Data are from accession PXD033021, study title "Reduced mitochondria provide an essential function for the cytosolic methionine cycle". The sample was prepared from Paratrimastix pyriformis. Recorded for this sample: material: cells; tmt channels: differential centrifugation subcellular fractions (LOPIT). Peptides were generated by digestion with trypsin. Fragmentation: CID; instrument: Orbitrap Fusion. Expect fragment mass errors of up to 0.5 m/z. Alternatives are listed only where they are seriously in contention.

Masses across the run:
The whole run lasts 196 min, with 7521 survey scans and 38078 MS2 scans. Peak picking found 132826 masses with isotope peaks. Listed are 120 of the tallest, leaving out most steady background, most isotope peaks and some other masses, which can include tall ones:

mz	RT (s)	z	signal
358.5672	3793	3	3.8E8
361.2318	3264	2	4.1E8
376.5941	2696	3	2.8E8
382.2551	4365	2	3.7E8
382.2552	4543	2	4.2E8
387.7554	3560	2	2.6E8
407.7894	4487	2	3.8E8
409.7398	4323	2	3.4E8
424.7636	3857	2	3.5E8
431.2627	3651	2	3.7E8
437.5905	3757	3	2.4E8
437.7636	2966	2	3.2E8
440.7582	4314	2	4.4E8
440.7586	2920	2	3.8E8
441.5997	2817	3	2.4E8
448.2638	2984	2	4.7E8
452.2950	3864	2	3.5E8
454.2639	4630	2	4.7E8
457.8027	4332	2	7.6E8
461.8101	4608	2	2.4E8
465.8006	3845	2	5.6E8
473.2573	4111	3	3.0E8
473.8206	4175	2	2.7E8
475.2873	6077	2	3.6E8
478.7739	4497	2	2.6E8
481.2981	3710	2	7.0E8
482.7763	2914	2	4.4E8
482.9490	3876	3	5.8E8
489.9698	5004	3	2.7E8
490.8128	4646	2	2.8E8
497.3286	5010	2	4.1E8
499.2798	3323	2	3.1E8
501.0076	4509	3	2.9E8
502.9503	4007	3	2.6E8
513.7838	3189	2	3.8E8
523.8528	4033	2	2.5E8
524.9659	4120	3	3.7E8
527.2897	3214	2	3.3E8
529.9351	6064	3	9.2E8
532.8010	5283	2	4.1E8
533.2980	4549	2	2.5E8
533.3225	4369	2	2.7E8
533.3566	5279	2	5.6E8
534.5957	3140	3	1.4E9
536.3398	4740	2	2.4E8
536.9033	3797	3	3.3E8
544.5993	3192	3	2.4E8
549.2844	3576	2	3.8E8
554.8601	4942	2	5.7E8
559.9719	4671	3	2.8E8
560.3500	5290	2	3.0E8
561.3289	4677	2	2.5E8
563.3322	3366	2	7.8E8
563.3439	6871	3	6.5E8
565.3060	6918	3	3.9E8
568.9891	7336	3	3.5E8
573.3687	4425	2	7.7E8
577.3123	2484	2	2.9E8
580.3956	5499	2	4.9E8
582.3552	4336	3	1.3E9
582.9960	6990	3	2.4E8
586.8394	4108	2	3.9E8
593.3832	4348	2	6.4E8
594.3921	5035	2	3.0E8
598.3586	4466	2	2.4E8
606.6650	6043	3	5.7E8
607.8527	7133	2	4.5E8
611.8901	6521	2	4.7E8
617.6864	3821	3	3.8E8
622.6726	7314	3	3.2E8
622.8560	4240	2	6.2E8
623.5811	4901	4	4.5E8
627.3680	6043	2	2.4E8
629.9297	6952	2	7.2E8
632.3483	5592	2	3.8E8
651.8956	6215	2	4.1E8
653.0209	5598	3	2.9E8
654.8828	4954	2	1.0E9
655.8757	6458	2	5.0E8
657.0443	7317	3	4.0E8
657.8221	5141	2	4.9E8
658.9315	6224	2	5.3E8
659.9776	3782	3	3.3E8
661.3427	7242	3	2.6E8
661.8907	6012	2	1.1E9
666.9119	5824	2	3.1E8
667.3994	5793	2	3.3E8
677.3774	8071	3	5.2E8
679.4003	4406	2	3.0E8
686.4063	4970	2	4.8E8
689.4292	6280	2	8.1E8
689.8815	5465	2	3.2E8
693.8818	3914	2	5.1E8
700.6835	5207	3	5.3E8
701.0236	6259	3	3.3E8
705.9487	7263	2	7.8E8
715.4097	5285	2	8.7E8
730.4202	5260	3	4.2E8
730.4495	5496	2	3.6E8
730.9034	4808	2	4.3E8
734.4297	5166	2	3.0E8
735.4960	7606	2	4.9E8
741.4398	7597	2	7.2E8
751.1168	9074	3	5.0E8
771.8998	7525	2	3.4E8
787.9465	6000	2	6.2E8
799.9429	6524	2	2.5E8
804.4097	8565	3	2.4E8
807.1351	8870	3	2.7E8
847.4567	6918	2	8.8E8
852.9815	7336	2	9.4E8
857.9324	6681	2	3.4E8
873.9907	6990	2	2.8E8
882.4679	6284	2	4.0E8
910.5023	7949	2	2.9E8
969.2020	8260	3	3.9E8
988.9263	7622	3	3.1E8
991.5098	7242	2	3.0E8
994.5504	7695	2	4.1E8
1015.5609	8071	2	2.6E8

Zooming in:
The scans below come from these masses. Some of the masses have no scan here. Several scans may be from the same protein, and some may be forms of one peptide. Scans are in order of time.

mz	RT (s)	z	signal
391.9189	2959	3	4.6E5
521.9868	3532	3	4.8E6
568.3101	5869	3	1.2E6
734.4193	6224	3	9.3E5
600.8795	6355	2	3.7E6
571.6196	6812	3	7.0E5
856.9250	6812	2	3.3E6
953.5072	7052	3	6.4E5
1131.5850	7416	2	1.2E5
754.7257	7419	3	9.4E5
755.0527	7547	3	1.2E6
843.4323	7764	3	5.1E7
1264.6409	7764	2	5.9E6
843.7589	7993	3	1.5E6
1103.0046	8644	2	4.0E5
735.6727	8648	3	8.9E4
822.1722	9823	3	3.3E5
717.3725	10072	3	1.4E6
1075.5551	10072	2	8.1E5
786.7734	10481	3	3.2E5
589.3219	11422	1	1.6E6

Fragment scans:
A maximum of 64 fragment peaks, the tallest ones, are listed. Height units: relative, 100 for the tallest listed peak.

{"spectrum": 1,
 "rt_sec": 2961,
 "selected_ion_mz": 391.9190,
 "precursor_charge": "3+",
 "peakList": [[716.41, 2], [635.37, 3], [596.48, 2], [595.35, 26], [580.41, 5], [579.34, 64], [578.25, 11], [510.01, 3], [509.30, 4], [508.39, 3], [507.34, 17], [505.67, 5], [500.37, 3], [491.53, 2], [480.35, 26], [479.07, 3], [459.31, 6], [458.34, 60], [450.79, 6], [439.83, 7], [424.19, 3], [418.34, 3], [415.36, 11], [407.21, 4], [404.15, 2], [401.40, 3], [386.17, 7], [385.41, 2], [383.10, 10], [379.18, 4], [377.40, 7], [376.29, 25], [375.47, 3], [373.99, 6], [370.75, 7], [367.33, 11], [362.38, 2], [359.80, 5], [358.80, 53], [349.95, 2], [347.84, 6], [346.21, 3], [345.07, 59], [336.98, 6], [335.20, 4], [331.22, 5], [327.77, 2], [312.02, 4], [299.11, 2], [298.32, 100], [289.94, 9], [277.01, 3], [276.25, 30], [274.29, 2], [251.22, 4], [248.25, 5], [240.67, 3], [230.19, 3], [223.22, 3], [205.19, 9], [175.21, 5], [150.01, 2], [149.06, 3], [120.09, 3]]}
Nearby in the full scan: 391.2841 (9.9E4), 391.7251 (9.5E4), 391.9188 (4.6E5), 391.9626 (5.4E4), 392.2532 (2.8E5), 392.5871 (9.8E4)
Peak labels: [(175.21, "y1"), (274.29, "y2"), (298.32, "y5^2+"), (345.07, "y3"), (358.80, "b4^2+"), (367.33, "b1"), (415.36, "b5^2+"), (450.79, "b6^2+"), (458.34, "y4"), (459.31, "y4 iso1"), (480.35, "b2"), (500.37, "b7^2+"), (578.25, "y5-NH3"), (579.34, "b3"), (580.41, "b3 iso1"), (595.35, "y5"), (596.48, "y5 iso1"), (716.41, "b4")]
Peptide call: (tmt)-HLVHLAVR (0.99)
Protein: Uncharacterized protein (PAPYR_5278, A0ABQ8UHR1)

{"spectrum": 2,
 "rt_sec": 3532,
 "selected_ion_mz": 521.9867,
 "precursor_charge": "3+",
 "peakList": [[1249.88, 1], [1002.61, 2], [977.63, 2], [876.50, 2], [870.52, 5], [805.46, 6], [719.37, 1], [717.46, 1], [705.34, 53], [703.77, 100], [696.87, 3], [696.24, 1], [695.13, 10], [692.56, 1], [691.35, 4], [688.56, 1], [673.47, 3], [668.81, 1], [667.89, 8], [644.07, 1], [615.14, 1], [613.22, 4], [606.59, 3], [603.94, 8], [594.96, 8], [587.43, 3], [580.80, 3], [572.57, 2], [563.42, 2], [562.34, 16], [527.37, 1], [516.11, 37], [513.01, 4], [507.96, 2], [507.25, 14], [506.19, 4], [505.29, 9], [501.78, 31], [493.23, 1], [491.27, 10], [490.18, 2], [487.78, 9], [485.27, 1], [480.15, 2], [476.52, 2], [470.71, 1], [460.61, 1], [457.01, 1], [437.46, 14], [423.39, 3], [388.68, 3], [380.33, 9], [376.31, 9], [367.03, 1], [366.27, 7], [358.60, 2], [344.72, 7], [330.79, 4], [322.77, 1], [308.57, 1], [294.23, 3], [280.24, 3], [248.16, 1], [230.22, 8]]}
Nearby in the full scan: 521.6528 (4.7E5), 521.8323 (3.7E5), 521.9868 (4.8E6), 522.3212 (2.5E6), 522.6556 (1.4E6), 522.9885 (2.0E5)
Peak labels: [(294.23, "b1^2+"), (344.72, "b2^2+"), (376.31, "y1"), (380.33, "b3^2+"), (437.46, "b4^2+"), (501.78, "b5^2+"), (516.11, "precursor-H2O^3+"), (562.34, "y2"), (563.42, "y2 iso1"), (587.43, "b1"), (594.96, "b6^2+"), (673.47, "y3-H2O"), (691.35, "y3"), (805.46, "y4"), (876.50, "y5"), (977.63, "y6")]
Peptide call: (tmt)-K(tmt)TANEWK(tmt) (0.99)
Protein: alpha-amylase (PAPYR_9647, A0ABQ8U9J2)

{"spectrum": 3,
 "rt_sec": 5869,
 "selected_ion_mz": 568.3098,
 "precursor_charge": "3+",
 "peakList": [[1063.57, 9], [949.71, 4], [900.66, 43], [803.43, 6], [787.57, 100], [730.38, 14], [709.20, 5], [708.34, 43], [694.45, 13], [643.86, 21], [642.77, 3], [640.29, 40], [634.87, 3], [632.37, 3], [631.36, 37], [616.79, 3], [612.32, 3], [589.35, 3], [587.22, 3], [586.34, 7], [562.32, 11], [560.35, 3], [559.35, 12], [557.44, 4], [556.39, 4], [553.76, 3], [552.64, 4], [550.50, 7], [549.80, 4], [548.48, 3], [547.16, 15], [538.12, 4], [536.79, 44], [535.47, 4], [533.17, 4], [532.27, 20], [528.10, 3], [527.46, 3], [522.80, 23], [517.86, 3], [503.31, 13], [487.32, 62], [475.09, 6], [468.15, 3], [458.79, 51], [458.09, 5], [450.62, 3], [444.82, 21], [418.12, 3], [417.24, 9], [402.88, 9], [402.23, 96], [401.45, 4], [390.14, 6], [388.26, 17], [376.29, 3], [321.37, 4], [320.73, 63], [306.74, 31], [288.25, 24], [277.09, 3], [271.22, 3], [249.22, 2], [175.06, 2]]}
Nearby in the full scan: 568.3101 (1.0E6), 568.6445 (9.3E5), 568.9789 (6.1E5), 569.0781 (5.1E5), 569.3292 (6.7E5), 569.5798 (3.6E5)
Peak labels: [(175.06, "y1"), (271.22, "y2-NH3"), (288.25, "y2"), (320.73, "b3^2+"), (390.14, "b1"), (402.23, "b4^2+"), (417.24, "y3"), (418.12, "y3 iso1"), (458.79, "b5^2+"), (487.32, "b6^2+"), (503.31, "b2"), (532.27, "y4"), (533.17, "y4 iso1"), (536.79, "b7^2+"), (562.32, "precursor-H2O^3+"), (586.34, "b8^2+"), (612.32, "a3"), (631.36, "y5"), (632.37, "y5 iso1"), (634.87, "b9-H2O^2+"), (640.29, "b3"), (643.86, "b9^2+"), (708.34, "b10^2+"), (730.38, "y6"), (787.57, "y7"), (803.43, "b4"), (900.66, "y8"), (1063.57, "y9")]
Peptide call: (tmt)-C(cam)LHYLGVVDEIR (0.99)
Protein: Uncharacterized protein (PAPYR_5278, A0ABQ8UHR1)

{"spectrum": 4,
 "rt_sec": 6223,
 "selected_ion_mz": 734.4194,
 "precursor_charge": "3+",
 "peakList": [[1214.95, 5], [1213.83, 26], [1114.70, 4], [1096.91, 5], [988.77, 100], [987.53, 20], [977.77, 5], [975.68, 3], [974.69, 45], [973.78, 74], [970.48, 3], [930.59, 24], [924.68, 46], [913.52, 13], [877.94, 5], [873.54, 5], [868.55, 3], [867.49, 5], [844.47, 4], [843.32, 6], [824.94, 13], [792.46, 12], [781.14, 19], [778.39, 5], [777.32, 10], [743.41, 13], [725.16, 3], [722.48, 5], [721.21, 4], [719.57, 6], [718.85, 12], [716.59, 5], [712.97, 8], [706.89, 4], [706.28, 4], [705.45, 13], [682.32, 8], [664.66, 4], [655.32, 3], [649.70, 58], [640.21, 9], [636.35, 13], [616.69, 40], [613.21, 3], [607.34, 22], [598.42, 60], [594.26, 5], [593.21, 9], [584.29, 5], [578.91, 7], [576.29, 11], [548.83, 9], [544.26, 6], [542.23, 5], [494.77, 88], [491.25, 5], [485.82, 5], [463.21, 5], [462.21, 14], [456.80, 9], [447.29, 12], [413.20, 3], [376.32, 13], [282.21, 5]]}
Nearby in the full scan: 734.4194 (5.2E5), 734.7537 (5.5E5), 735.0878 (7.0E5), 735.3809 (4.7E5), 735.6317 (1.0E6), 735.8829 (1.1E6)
Peak labels: [(376.32, "y1"), (447.29, "y2"), (494.77, "y7^2+"), (544.26, "y8^2+"), (548.83, "b9-H2O^2+"), (576.29, "y3"), (578.91, "y9-H2O^2+"), (598.42, "b10-H2O^2+"), (607.34, "b10^2+"), (636.35, "y10^2+"), (705.45, "y4"), (706.28, "y4 iso1"), (792.46, "y5"), (877.94, "b15^2+"), (913.52, "b16^2+ or b7-NH3"), (930.59, "b7"), (970.48, "y7-H2O"), (988.77, "y7"), (1114.70, "b9"), (1213.83, "b10"), (1214.95, "b10 iso1")]
Peptide call: (tmt)-LLQATSSPSVPVSEEAK(tmt) (0.99)
Protein: Ankyrin repeat protein (PAPYR_3540, A0ABQ8ULU4)

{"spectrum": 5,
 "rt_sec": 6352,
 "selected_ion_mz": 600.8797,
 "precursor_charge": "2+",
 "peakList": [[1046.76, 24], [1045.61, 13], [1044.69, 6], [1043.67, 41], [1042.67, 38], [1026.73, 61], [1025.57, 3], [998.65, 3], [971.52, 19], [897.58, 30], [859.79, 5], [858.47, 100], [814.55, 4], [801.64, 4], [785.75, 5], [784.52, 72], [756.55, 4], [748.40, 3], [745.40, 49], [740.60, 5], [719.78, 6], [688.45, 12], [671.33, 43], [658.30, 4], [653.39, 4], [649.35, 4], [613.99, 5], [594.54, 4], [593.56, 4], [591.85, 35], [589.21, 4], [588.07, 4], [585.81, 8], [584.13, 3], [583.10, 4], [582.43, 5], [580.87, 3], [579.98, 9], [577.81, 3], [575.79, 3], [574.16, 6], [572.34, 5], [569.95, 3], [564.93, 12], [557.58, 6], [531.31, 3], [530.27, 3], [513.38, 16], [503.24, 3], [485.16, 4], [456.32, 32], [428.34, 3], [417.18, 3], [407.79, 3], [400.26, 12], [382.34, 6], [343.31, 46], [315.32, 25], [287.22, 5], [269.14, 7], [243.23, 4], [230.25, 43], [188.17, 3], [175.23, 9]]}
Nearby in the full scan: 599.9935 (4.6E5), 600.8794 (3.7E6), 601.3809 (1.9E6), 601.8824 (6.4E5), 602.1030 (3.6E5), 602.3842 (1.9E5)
Peak labels: [(175.23, "y1"), (287.22, "y2-NH3"), (315.32, "a1"), (343.31, "b1"), (400.26, "y3-NH3"), (417.18, "y3"), (428.34, "a2"), (456.32, "b2"), (513.38, "b3"), (530.27, "y4"), (582.43, "b4-H2O"), (591.85, "precursor-H2O^2+"), (653.39, "b5-H2O"), (671.33, "b5"), (688.45, "y6"), (745.40, "y7"), (756.55, "a6"), (784.52, "b6"), (858.47, "y8"), (897.58, "b7"), (998.65, "a8"), (1026.73, "b8")]
Peptide call: (tmt)-ILGSAILER (0.99)
Protein: Crossover junction endonuclease MUS81 (PAPYR_3849, A0ABQ8UMU9)

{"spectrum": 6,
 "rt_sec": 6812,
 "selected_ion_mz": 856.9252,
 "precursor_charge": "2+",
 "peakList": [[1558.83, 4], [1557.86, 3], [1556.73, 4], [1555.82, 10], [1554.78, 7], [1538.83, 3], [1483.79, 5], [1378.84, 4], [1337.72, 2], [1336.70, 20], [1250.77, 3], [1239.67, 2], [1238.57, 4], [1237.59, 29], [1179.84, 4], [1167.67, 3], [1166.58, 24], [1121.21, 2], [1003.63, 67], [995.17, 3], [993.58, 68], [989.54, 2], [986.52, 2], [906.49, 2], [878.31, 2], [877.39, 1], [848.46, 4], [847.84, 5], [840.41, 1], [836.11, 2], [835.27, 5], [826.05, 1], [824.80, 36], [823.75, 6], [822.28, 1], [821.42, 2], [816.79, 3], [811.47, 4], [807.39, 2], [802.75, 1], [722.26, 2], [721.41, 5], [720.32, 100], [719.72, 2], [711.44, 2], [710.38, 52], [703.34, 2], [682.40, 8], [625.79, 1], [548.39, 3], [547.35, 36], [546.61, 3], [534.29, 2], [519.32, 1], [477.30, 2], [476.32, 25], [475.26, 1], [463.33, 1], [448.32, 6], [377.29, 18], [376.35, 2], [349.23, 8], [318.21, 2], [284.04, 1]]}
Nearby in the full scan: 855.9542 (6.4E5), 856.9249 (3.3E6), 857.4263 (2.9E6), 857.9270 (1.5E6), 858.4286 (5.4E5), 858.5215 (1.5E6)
Peak labels: [(349.23, "a1"), (377.29, "b1"), (448.32, "a2"), (476.32, "b2"), (477.30, "b2 iso1"), (534.29, "y4"), (547.35, "b3"), (548.39, "b3 iso1"), (682.40, "a4"), (710.38, "b4"), (711.44, "b4 iso1"), (720.32, "y5"), (721.41, "y5 iso1"), (835.27, "y6"), (836.11, "y6 iso1"), (993.58, "b7"), (1003.63, "y8"), (1166.58, "y9"), (1167.67, "y9 iso1"), (1179.84, "b8"), (1237.59, "y10"), (1238.57, "y10 iso1"), (1250.77, "b9"), (1336.70, "y11"), (1337.72, "y11 iso1"), (1378.84, "b10"), (1538.83, "b11")]
Peptide call: (tmt)-FVAYPADWAQC(cam)R (0.99)
Protein: Uncharacterized protein (PAPYR_10522, A0ABQ8U5R1)

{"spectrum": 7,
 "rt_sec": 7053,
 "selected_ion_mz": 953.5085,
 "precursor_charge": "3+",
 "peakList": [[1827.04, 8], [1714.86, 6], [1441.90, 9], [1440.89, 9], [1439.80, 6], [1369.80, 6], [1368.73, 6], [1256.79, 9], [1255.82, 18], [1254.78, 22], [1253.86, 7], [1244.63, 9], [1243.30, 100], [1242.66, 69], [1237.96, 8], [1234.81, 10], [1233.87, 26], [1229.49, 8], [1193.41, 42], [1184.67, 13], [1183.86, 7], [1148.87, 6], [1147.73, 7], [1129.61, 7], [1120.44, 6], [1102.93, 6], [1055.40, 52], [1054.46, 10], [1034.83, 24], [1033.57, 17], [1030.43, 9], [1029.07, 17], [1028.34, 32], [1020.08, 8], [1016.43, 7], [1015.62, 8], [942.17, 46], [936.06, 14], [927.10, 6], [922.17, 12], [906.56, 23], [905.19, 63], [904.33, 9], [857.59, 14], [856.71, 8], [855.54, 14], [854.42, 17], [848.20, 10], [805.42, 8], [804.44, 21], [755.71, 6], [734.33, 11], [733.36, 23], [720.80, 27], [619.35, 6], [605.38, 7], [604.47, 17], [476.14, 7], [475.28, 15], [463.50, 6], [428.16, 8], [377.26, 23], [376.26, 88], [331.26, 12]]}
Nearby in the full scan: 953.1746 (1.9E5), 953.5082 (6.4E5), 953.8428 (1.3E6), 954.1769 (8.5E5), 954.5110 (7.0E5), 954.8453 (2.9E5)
Peak labels: [(331.26, "b1"), (376.26, "y1"), (377.26, "y1 iso1"), (428.16, "b2"), (475.28, "y2"), (604.47, "y3"), (605.38, "y3 iso1"), (720.80, "b12^2+"), (733.36, "y4"), (734.33, "y4 iso1"), (804.44, "y5"), (805.42, "y5 iso1"), (848.20, "b15-H2O^2+"), (854.42, "b6"), (1015.62, "y7-H2O"), (1028.34, "b18^2+"), (1033.57, "y7"), (1054.46, "b8"), (1129.61, "y8-NH3"), (1254.78, "b10"), (1255.82, "b10 iso1"), (1368.73, "b11"), (1369.80, "b11 iso1"), (1439.80, "b12")]
Peptide call: (tmt)-TPPTEVAQ(deam)SINADGTLQTAEEVK(tmt) (0.80); (tmt)-TPPTEVAQSIN(deam)ADGTLQTAEEVK(tmt) (0.10)
Same sequence; the site is what is uncertain.
Protein: Integral membrane protein (PAPYR_4667, A0ABQ8ULN5)

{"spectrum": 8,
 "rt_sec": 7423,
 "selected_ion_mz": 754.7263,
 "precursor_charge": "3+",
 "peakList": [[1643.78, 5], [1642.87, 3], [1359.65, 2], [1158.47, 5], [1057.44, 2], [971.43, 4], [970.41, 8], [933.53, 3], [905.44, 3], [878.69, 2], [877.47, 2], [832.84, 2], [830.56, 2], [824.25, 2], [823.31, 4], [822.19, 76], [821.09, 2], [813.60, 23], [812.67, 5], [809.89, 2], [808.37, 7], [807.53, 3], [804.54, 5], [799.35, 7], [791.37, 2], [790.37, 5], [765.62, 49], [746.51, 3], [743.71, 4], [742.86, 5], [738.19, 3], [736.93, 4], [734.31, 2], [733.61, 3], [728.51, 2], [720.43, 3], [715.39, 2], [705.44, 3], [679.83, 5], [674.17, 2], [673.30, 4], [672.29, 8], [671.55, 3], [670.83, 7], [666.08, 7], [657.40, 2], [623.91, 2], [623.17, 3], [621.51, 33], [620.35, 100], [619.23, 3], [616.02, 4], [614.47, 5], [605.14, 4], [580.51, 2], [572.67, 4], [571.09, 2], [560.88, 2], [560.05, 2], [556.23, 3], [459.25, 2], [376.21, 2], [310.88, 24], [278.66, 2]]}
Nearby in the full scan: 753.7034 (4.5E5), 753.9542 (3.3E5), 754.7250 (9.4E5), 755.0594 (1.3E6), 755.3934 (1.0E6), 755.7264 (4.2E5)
Peak labels: [(310.88, "y3^2+"), (376.21, "y1"), (605.14, "b3"), (620.35, "y3"), (621.51, "y3 iso1"), (623.17, "b9^2+"), (670.83, "b10-H2O^2+"), (679.83, "b10^2+"), (715.39, "y4-H2O"), (720.43, "b4"), (736.93, "b11^2+"), (765.62, "b12^2+"), (790.37, "y5"), (791.37, "y5 iso1"), (813.60, "b13-NH3^2+"), (822.19, "b13^2+"), (970.41, "b6"), (971.43, "b6 iso1"), (1057.44, "b7"), (1158.47, "b8"), (1642.87, "b13")]
Peptide call: (tmt)-MMLDSYSTSLNGIPM(ox)K(tmt) (0.99)
Protein: Integral membrane protein (PAPYR_4667, A0ABQ8ULN5)

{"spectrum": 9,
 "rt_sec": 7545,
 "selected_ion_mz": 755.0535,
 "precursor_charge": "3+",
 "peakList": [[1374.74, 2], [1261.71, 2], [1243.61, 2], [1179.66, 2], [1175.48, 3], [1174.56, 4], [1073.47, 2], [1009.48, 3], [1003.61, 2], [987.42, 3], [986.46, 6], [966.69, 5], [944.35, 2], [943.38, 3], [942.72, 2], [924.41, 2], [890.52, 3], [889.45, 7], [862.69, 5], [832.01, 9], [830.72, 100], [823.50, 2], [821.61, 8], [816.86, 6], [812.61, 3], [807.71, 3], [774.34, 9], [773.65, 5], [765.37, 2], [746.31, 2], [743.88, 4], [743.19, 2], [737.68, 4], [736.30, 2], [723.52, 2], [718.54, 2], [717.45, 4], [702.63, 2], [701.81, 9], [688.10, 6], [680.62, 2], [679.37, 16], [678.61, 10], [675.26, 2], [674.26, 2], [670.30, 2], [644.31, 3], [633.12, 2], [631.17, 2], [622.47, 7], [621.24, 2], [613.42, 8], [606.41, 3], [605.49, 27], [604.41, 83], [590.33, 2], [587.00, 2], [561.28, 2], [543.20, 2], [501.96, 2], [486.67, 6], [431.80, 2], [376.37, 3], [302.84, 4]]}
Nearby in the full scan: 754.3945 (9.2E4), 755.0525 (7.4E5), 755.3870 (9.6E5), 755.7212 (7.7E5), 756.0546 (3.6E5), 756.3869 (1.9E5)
Peak labels: [(302.84, "y3^2+"), (376.37, "y1"), (501.96, "y7^2+"), (604.41, "y3"), (605.49, "y3 iso1"), (621.24, "b3"), (622.47, "b9-H2O^2+"), (678.61, "b10-H2O^2+"), (717.45, "y4"), (718.54, "y4 iso1"), (774.34, "y5 or b12^2+"), (823.50, "b5"), (830.72, "b13^2+"), (889.45, "y6"), (890.52, "y6 iso1"), (986.46, "b6"), (987.42, "b6 iso1"), (1073.47, "b7"), (1174.56, "b8"), (1175.48, "b8 iso1"), (1261.71, "b9"), (1374.74, "b10")]
Peptide call: (tmt)-MM(ox)LDSYSTSLN(deam)GIPMK(tmt) (0.65); (tmt)-M(ox)MLDSYSTSLN(deam)GIPMK(tmt) (0.30)
Same sequence; the site is what is uncertain.
Protein: Integral membrane protein (PAPYR_4667, A0ABQ8ULN5)

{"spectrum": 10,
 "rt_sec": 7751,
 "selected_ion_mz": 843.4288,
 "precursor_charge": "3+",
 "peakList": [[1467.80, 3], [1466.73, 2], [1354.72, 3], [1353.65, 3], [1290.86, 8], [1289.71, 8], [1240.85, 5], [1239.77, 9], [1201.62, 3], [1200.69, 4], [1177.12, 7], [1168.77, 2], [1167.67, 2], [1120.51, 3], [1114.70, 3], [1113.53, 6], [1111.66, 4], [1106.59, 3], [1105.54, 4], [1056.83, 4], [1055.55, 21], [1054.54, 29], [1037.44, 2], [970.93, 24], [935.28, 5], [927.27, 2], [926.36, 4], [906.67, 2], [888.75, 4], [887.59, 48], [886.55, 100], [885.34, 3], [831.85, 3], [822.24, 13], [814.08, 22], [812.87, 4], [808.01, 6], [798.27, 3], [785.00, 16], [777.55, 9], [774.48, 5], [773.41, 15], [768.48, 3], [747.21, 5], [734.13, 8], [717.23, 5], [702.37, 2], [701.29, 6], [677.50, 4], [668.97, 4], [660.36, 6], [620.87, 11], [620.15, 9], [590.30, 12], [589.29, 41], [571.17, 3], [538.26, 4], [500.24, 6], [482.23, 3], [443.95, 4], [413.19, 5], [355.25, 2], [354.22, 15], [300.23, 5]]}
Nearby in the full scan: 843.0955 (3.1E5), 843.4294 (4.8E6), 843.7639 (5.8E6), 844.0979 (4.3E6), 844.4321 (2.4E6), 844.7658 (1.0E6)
Peak labels: [(589.29, "y6 or b3"), (773.41, "b5"), (774.48, "b5 iso1"), (886.55, "b6"), (887.59, "b6 iso1"), (906.67, "b14^2+"), (970.93, "b16^2+"), (1105.54, "y11"), (1106.59, "y11 iso1"), (1111.66, "b8"), (1167.67, "b20-H2O^2+"), (1239.77, "b9"), (1240.85, "b9 iso1"), (1289.71, "y13"), (1290.86, "y13 iso1")]
Peptide call: (tmt)-ETEALLPQQPSPYQGAPSDLSA (0.90)
Protein: Integral membrane protein (PAPYR_4667, A0ABQ8ULN5)

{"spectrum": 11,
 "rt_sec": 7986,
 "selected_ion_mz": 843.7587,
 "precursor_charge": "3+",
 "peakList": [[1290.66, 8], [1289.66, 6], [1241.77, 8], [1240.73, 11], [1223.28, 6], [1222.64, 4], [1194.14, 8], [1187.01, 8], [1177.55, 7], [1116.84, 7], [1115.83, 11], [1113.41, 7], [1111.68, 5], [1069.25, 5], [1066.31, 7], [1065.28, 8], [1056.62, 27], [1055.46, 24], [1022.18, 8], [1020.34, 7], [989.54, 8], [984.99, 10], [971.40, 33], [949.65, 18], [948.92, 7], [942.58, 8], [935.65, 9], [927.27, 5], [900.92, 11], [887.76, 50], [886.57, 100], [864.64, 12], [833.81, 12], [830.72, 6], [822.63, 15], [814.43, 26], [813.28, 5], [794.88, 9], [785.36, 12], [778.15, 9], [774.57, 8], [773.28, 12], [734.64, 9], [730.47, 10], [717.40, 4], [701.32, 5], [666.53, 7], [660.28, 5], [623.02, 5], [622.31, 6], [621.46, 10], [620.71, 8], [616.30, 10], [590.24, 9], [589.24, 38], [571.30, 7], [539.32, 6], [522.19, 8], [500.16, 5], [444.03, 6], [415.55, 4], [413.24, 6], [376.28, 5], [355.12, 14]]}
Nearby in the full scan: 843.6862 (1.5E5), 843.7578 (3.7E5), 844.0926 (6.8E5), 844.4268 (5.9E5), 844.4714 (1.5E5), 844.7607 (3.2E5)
Peak labels: [(589.24, "y6 or b3"), (717.40, "y8"), (773.28, "b5"), (833.81, "b13-H2O^2+"), (886.57, "b6"), (887.76, "b6 iso1"), (935.65, "b15^2+"), (971.40, "b16^2+"), (1222.64, "b9-H2O"), (1240.73, "b9"), (1241.77, "b9 iso1"), (1289.66, "y13")]
Peptide call: (tmt)-ETEALLPQQ(deam)PSPYQGAPSDLSA (0.35); (tmt)-ETEALLPQ(deam)QPSPYQGAPSDLSA (0.10); (tmt)-ETEALLPQQPSPYQ(deam)GAPSDLSA (0.05)
Same sequence; the site is what is uncertain.
Protein: Integral membrane protein (PAPYR_4667, A0ABQ8ULN5), if the peptide is right

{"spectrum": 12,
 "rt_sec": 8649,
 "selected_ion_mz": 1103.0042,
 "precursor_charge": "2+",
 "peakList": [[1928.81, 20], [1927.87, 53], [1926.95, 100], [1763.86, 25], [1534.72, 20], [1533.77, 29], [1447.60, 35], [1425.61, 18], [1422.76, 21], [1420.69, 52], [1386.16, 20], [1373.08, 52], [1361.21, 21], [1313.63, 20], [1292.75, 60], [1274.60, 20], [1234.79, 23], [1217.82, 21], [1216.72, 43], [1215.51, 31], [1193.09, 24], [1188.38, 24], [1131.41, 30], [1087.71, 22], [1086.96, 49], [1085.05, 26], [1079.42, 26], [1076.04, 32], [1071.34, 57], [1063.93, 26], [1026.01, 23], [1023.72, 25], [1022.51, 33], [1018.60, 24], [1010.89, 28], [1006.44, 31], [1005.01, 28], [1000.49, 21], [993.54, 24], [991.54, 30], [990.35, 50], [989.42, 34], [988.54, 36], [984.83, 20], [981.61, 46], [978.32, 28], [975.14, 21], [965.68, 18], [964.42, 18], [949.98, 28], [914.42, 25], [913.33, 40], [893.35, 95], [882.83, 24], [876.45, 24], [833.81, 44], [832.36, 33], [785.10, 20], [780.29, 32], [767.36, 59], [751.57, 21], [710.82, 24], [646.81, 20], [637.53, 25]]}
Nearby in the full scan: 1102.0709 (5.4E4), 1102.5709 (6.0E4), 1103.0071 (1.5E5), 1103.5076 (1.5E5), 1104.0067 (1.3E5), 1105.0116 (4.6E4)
Peak labels: [(780.29, "b4"), (785.10, "y6"), (876.45, "b5-NH3"), (893.35, "b5"), (913.33, "y7"), (914.42, "y7 iso1"), (1079.42, "b7"), (1274.60, "b9-H2O"), (1292.75, "b9"), (1420.69, "b10"), (1425.61, "y12"), (1533.77, "b11"), (1534.72, "b11 iso1"), (1763.86, "b13"), (1926.95, "b14"), (1927.87, "b14 iso1")]
Peptide call: (tmt)-ENFC(cam)IGENVQLDDYPY (0.99)
Protein: Uncharacterized protein (PAPYR_6440, A0ABQ8UF94)

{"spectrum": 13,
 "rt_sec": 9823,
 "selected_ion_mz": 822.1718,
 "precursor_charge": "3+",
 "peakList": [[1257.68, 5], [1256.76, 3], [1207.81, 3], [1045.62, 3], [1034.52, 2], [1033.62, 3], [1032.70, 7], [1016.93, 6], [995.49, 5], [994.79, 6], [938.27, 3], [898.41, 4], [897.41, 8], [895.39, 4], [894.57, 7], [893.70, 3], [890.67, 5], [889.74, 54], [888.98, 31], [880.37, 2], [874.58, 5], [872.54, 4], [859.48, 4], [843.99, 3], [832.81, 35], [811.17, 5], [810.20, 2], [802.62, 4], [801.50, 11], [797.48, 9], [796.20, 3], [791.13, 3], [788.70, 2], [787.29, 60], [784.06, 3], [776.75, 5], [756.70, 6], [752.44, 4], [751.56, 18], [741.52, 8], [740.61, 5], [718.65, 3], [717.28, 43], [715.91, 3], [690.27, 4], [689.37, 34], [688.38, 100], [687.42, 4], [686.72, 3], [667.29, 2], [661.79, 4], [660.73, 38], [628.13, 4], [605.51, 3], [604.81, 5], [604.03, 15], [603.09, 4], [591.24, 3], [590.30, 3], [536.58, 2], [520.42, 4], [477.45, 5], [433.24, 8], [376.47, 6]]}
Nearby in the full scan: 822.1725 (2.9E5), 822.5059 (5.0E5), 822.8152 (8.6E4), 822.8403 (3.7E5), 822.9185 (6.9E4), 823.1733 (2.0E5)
Peak labels: [(433.24, "y2"), (520.42, "y3"), (604.03, "b9^2+"), (660.73, "b10^2+"), (688.38, "y5"), (689.37, "y5 iso1"), (717.28, "b11^2+"), (797.48, "b12^2+"), (801.50, "y6"), (802.62, "y6 iso1"), (832.81, "b13^2+"), (872.54, "y7"), (888.98, "b14^2+"), (897.41, "b6"), (898.41, "b6 iso1"), (1032.70, "y8"), (1033.62, "y8 iso1")]
Peptide call: (ac)-STK(tmt)PVIPVILLC(cam)ALPASGK(tmt) (0.99)
Protein: Uncharacterized protein (PAPYR_6440, A0ABQ8UF94)

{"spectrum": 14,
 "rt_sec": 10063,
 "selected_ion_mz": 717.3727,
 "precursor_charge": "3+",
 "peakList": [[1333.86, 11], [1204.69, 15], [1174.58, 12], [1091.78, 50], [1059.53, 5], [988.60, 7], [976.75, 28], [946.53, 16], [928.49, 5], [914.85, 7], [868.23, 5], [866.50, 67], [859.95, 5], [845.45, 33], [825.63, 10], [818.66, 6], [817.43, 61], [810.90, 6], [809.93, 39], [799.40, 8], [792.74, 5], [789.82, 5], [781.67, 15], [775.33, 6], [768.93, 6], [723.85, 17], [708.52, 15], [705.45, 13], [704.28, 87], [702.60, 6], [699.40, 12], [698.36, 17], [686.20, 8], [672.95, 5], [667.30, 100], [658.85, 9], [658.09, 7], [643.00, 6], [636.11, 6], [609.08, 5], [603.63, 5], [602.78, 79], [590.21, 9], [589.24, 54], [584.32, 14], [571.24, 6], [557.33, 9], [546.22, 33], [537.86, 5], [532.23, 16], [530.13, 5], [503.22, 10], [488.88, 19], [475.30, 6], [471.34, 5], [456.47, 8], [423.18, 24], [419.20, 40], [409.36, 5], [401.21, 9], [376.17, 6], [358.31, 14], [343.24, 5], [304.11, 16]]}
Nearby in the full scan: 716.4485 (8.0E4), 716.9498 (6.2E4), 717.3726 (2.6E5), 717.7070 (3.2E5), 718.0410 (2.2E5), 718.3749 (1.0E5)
Peak labels: [(304.11, "y2"), (343.24, "b1"), (401.21, "y3-H2O"), (409.36, "y7^2+"), (419.20, "y3"), (423.18, "b5^2+"), (488.88, "b6^2+"), (530.13, "y9^2+"), (532.23, "y4"), (546.22, "b7^2+"), (571.24, "y5-H2O"), (584.32, "b3"), (589.24, "y5"), (590.21, "y5 iso1"), (602.78, "b8^2+"), (658.85, "b9-H2O^2+ or b9-NH3^2+"), (667.30, "b9^2+"), (686.20, "y6-H2O"), (698.36, "b4"), (704.28, "y6"), (705.45, "y6 iso1"), (723.85, "b10^2+"), (781.67, "b11^2+"), (799.40, "y7-H2O"), (809.93, "b12^2+"), (817.43, "y7"), (845.45, "b5"), (866.50, "b13^2+"), (928.49, "y8-H2O"), (946.53, "y8"), (988.60, "b15^2+"), (1059.53, "y9"), (1174.58, "y10"), (1204.69, "b8")]
Peptide call: (tmt)-LLQNFMDLELDGLDER (0.99)
Protein: Uncharacterized protein (PAPYR_5278, A0ABQ8UHR1)

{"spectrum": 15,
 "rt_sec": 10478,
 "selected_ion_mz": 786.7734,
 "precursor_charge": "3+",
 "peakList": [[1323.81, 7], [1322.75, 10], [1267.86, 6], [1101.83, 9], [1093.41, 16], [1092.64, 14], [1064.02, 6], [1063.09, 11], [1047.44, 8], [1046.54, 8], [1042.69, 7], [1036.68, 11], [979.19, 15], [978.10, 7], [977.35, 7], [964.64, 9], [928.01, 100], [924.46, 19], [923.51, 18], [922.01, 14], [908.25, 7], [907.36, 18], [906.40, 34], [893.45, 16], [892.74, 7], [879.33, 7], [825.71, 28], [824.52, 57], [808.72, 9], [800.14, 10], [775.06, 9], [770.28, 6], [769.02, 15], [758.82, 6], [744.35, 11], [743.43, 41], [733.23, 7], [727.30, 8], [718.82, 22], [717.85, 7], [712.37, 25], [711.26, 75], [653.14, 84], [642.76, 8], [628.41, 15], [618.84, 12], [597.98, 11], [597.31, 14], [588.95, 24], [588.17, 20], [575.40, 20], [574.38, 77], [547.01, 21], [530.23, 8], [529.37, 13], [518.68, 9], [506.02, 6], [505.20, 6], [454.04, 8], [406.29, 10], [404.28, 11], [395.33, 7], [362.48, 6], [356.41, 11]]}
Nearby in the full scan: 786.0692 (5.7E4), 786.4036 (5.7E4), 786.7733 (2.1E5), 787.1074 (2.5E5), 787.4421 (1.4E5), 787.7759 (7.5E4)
Peak labels: [(356.41, "y6^2+"), (404.28, "y3"), (518.68, "y9^2+"), (529.37, "b3"), (547.01, "b7^2+"), (574.38, "y5"), (575.40, "y5 iso1"), (628.41, "b4"), (653.14, "b9-H2O^2+"), (711.26, "y6"), (712.37, "y6 iso1"), (717.85, "y12-H2O^2+"), (727.30, "y12^2+"), (743.43, "b5"), (744.35, "b5 iso1"), (758.82, "b11-H2O^2+"), (808.72, "y13^2+"), (824.52, "y7 or b12^2+"), (893.45, "b13^2+"), (906.40, "b6"), (907.36, "b6 iso1"), (923.51, "y8"), (1036.68, "y9"), (1092.64, "b7 or b17^2+"), (1322.75, "b9"), (1323.81, "b9 iso1")]
Peptide call: (tmt)-SVLVDYWTELVLHGLQTR (0.99)
Protein: Crossover junction endonuclease MUS81 (PAPYR_3849, A0ABQ8UMU9)

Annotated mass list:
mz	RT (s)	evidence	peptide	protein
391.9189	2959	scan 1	(tmt)-HLVHLAVR	Uncharacterized protein (A0ABQ8UHR1)
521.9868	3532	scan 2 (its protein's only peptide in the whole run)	(tmt)-K(tmt)TANEWK(tmt)	alpha-amylase (A0ABQ8U9J2) (rests on one peptide)
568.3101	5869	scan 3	(tmt)-C(cam)LHYLGVVDEIR	Uncharacterized protein (A0ABQ8UHR1)
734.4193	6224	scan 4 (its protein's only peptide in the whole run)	(tmt)-LLQATSSPSVPVSEEAK(tmt)	Ankyrin repeat protein (A0ABQ8ULU4) (rests on one peptide)
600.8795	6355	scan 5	(tmt)-ILGSAILER	Crossover junction endonuclease MUS81 (A0ABQ8UMU9)
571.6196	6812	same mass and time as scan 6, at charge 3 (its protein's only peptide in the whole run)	(tmt)-FVAYPADWAQC(cam)R	Uncharacterized protein (A0ABQ8U5R1) (rests on one peptide)
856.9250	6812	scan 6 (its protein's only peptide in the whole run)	(tmt)-FVAYPADWAQC(cam)R	Uncharacterized protein (A0ABQ8U5R1) (rests on one peptide)
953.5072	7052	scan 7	(tmt)-TPPTEVAQ(deam)SINADGTLQTAEEVK(tmt) (site uncertain)	Integral membrane protein (A0ABQ8ULN5)
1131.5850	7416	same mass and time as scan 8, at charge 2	(tmt)-MMLDSYSTSLNGIPM(ox)K(tmt)	Integral membrane protein (A0ABQ8ULN5)
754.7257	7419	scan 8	(tmt)-MMLDSYSTSLNGIPM(ox)K(tmt)	Integral membrane protein (A0ABQ8ULN5)
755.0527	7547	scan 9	(tmt)-MM(ox)LDSYSTSLN(deam)GIPMK(tmt) (site uncertain)	Integral membrane protein (A0ABQ8ULN5)
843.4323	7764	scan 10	(tmt)-ETEALLPQQPSPYQGAPSDLSA	Integral membrane protein (A0ABQ8ULN5)
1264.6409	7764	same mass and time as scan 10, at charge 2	(tmt)-ETEALLPQQPSPYQGAPSDLSA	Integral membrane protein (A0ABQ8ULN5)
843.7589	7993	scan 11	(tmt)-ETEALLPQQ(deam)PSPYQGAPSDLSA (only a guess)	Integral membrane protein (A0ABQ8ULN5), if the peptide is right
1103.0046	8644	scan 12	(tmt)-ENFC(cam)IGENVQLDDYPY	Uncharacterized protein (A0ABQ8UF94)
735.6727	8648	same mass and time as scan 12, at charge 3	(tmt)-ENFC(cam)IGENVQLDDYPY	Uncharacterized protein (A0ABQ8UF94)
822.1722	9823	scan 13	(ac)-STK(tmt)PVIPVILLC(cam)ALPASGK(tmt)	Uncharacterized protein (A0ABQ8UF94)
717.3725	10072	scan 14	(tmt)-LLQNFMDLELDGLDER	Uncharacterized protein (A0ABQ8UHR1)
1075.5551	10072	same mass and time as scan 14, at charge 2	(tmt)-LLQNFMDLELDGLDER	Uncharacterized protein (A0ABQ8UHR1)
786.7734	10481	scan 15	(tmt)-SVLVDYWTELVLHGLQTR	Crossover junction endonuclease MUS81 (A0ABQ8UMU9)
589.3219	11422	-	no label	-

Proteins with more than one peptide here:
- Scans 1, 3 and 14: 3 peptides of Uncharacterized protein (PAPYR_5278, A0ABQ8UHR1). These scans cover residues 299-306, 498-509 and 587-602 of its 634 residues.
- Scans 5 and 15: 2 peptides of Crossover junction endonuclease MUS81 (PAPYR_3849, A0ABQ8UMU9). These scans cover residues 243-260 and 287-295 of its 1541 residues.
- Scans 7, 8, 9 and 10: 3 peptides of Integral membrane protein (PAPYR_4667, A0ABQ8ULN5). These scans cover residues 6-21, 52-74 and 370-391 of its 391 residues. Scan 11 may belong here too.
- Scans 12 and 13: 2 peptides of Uncharacterized protein (PAPYR_6440, A0ABQ8UF94). These scans cover residues 2-20 and 37-52 of its 332 residues.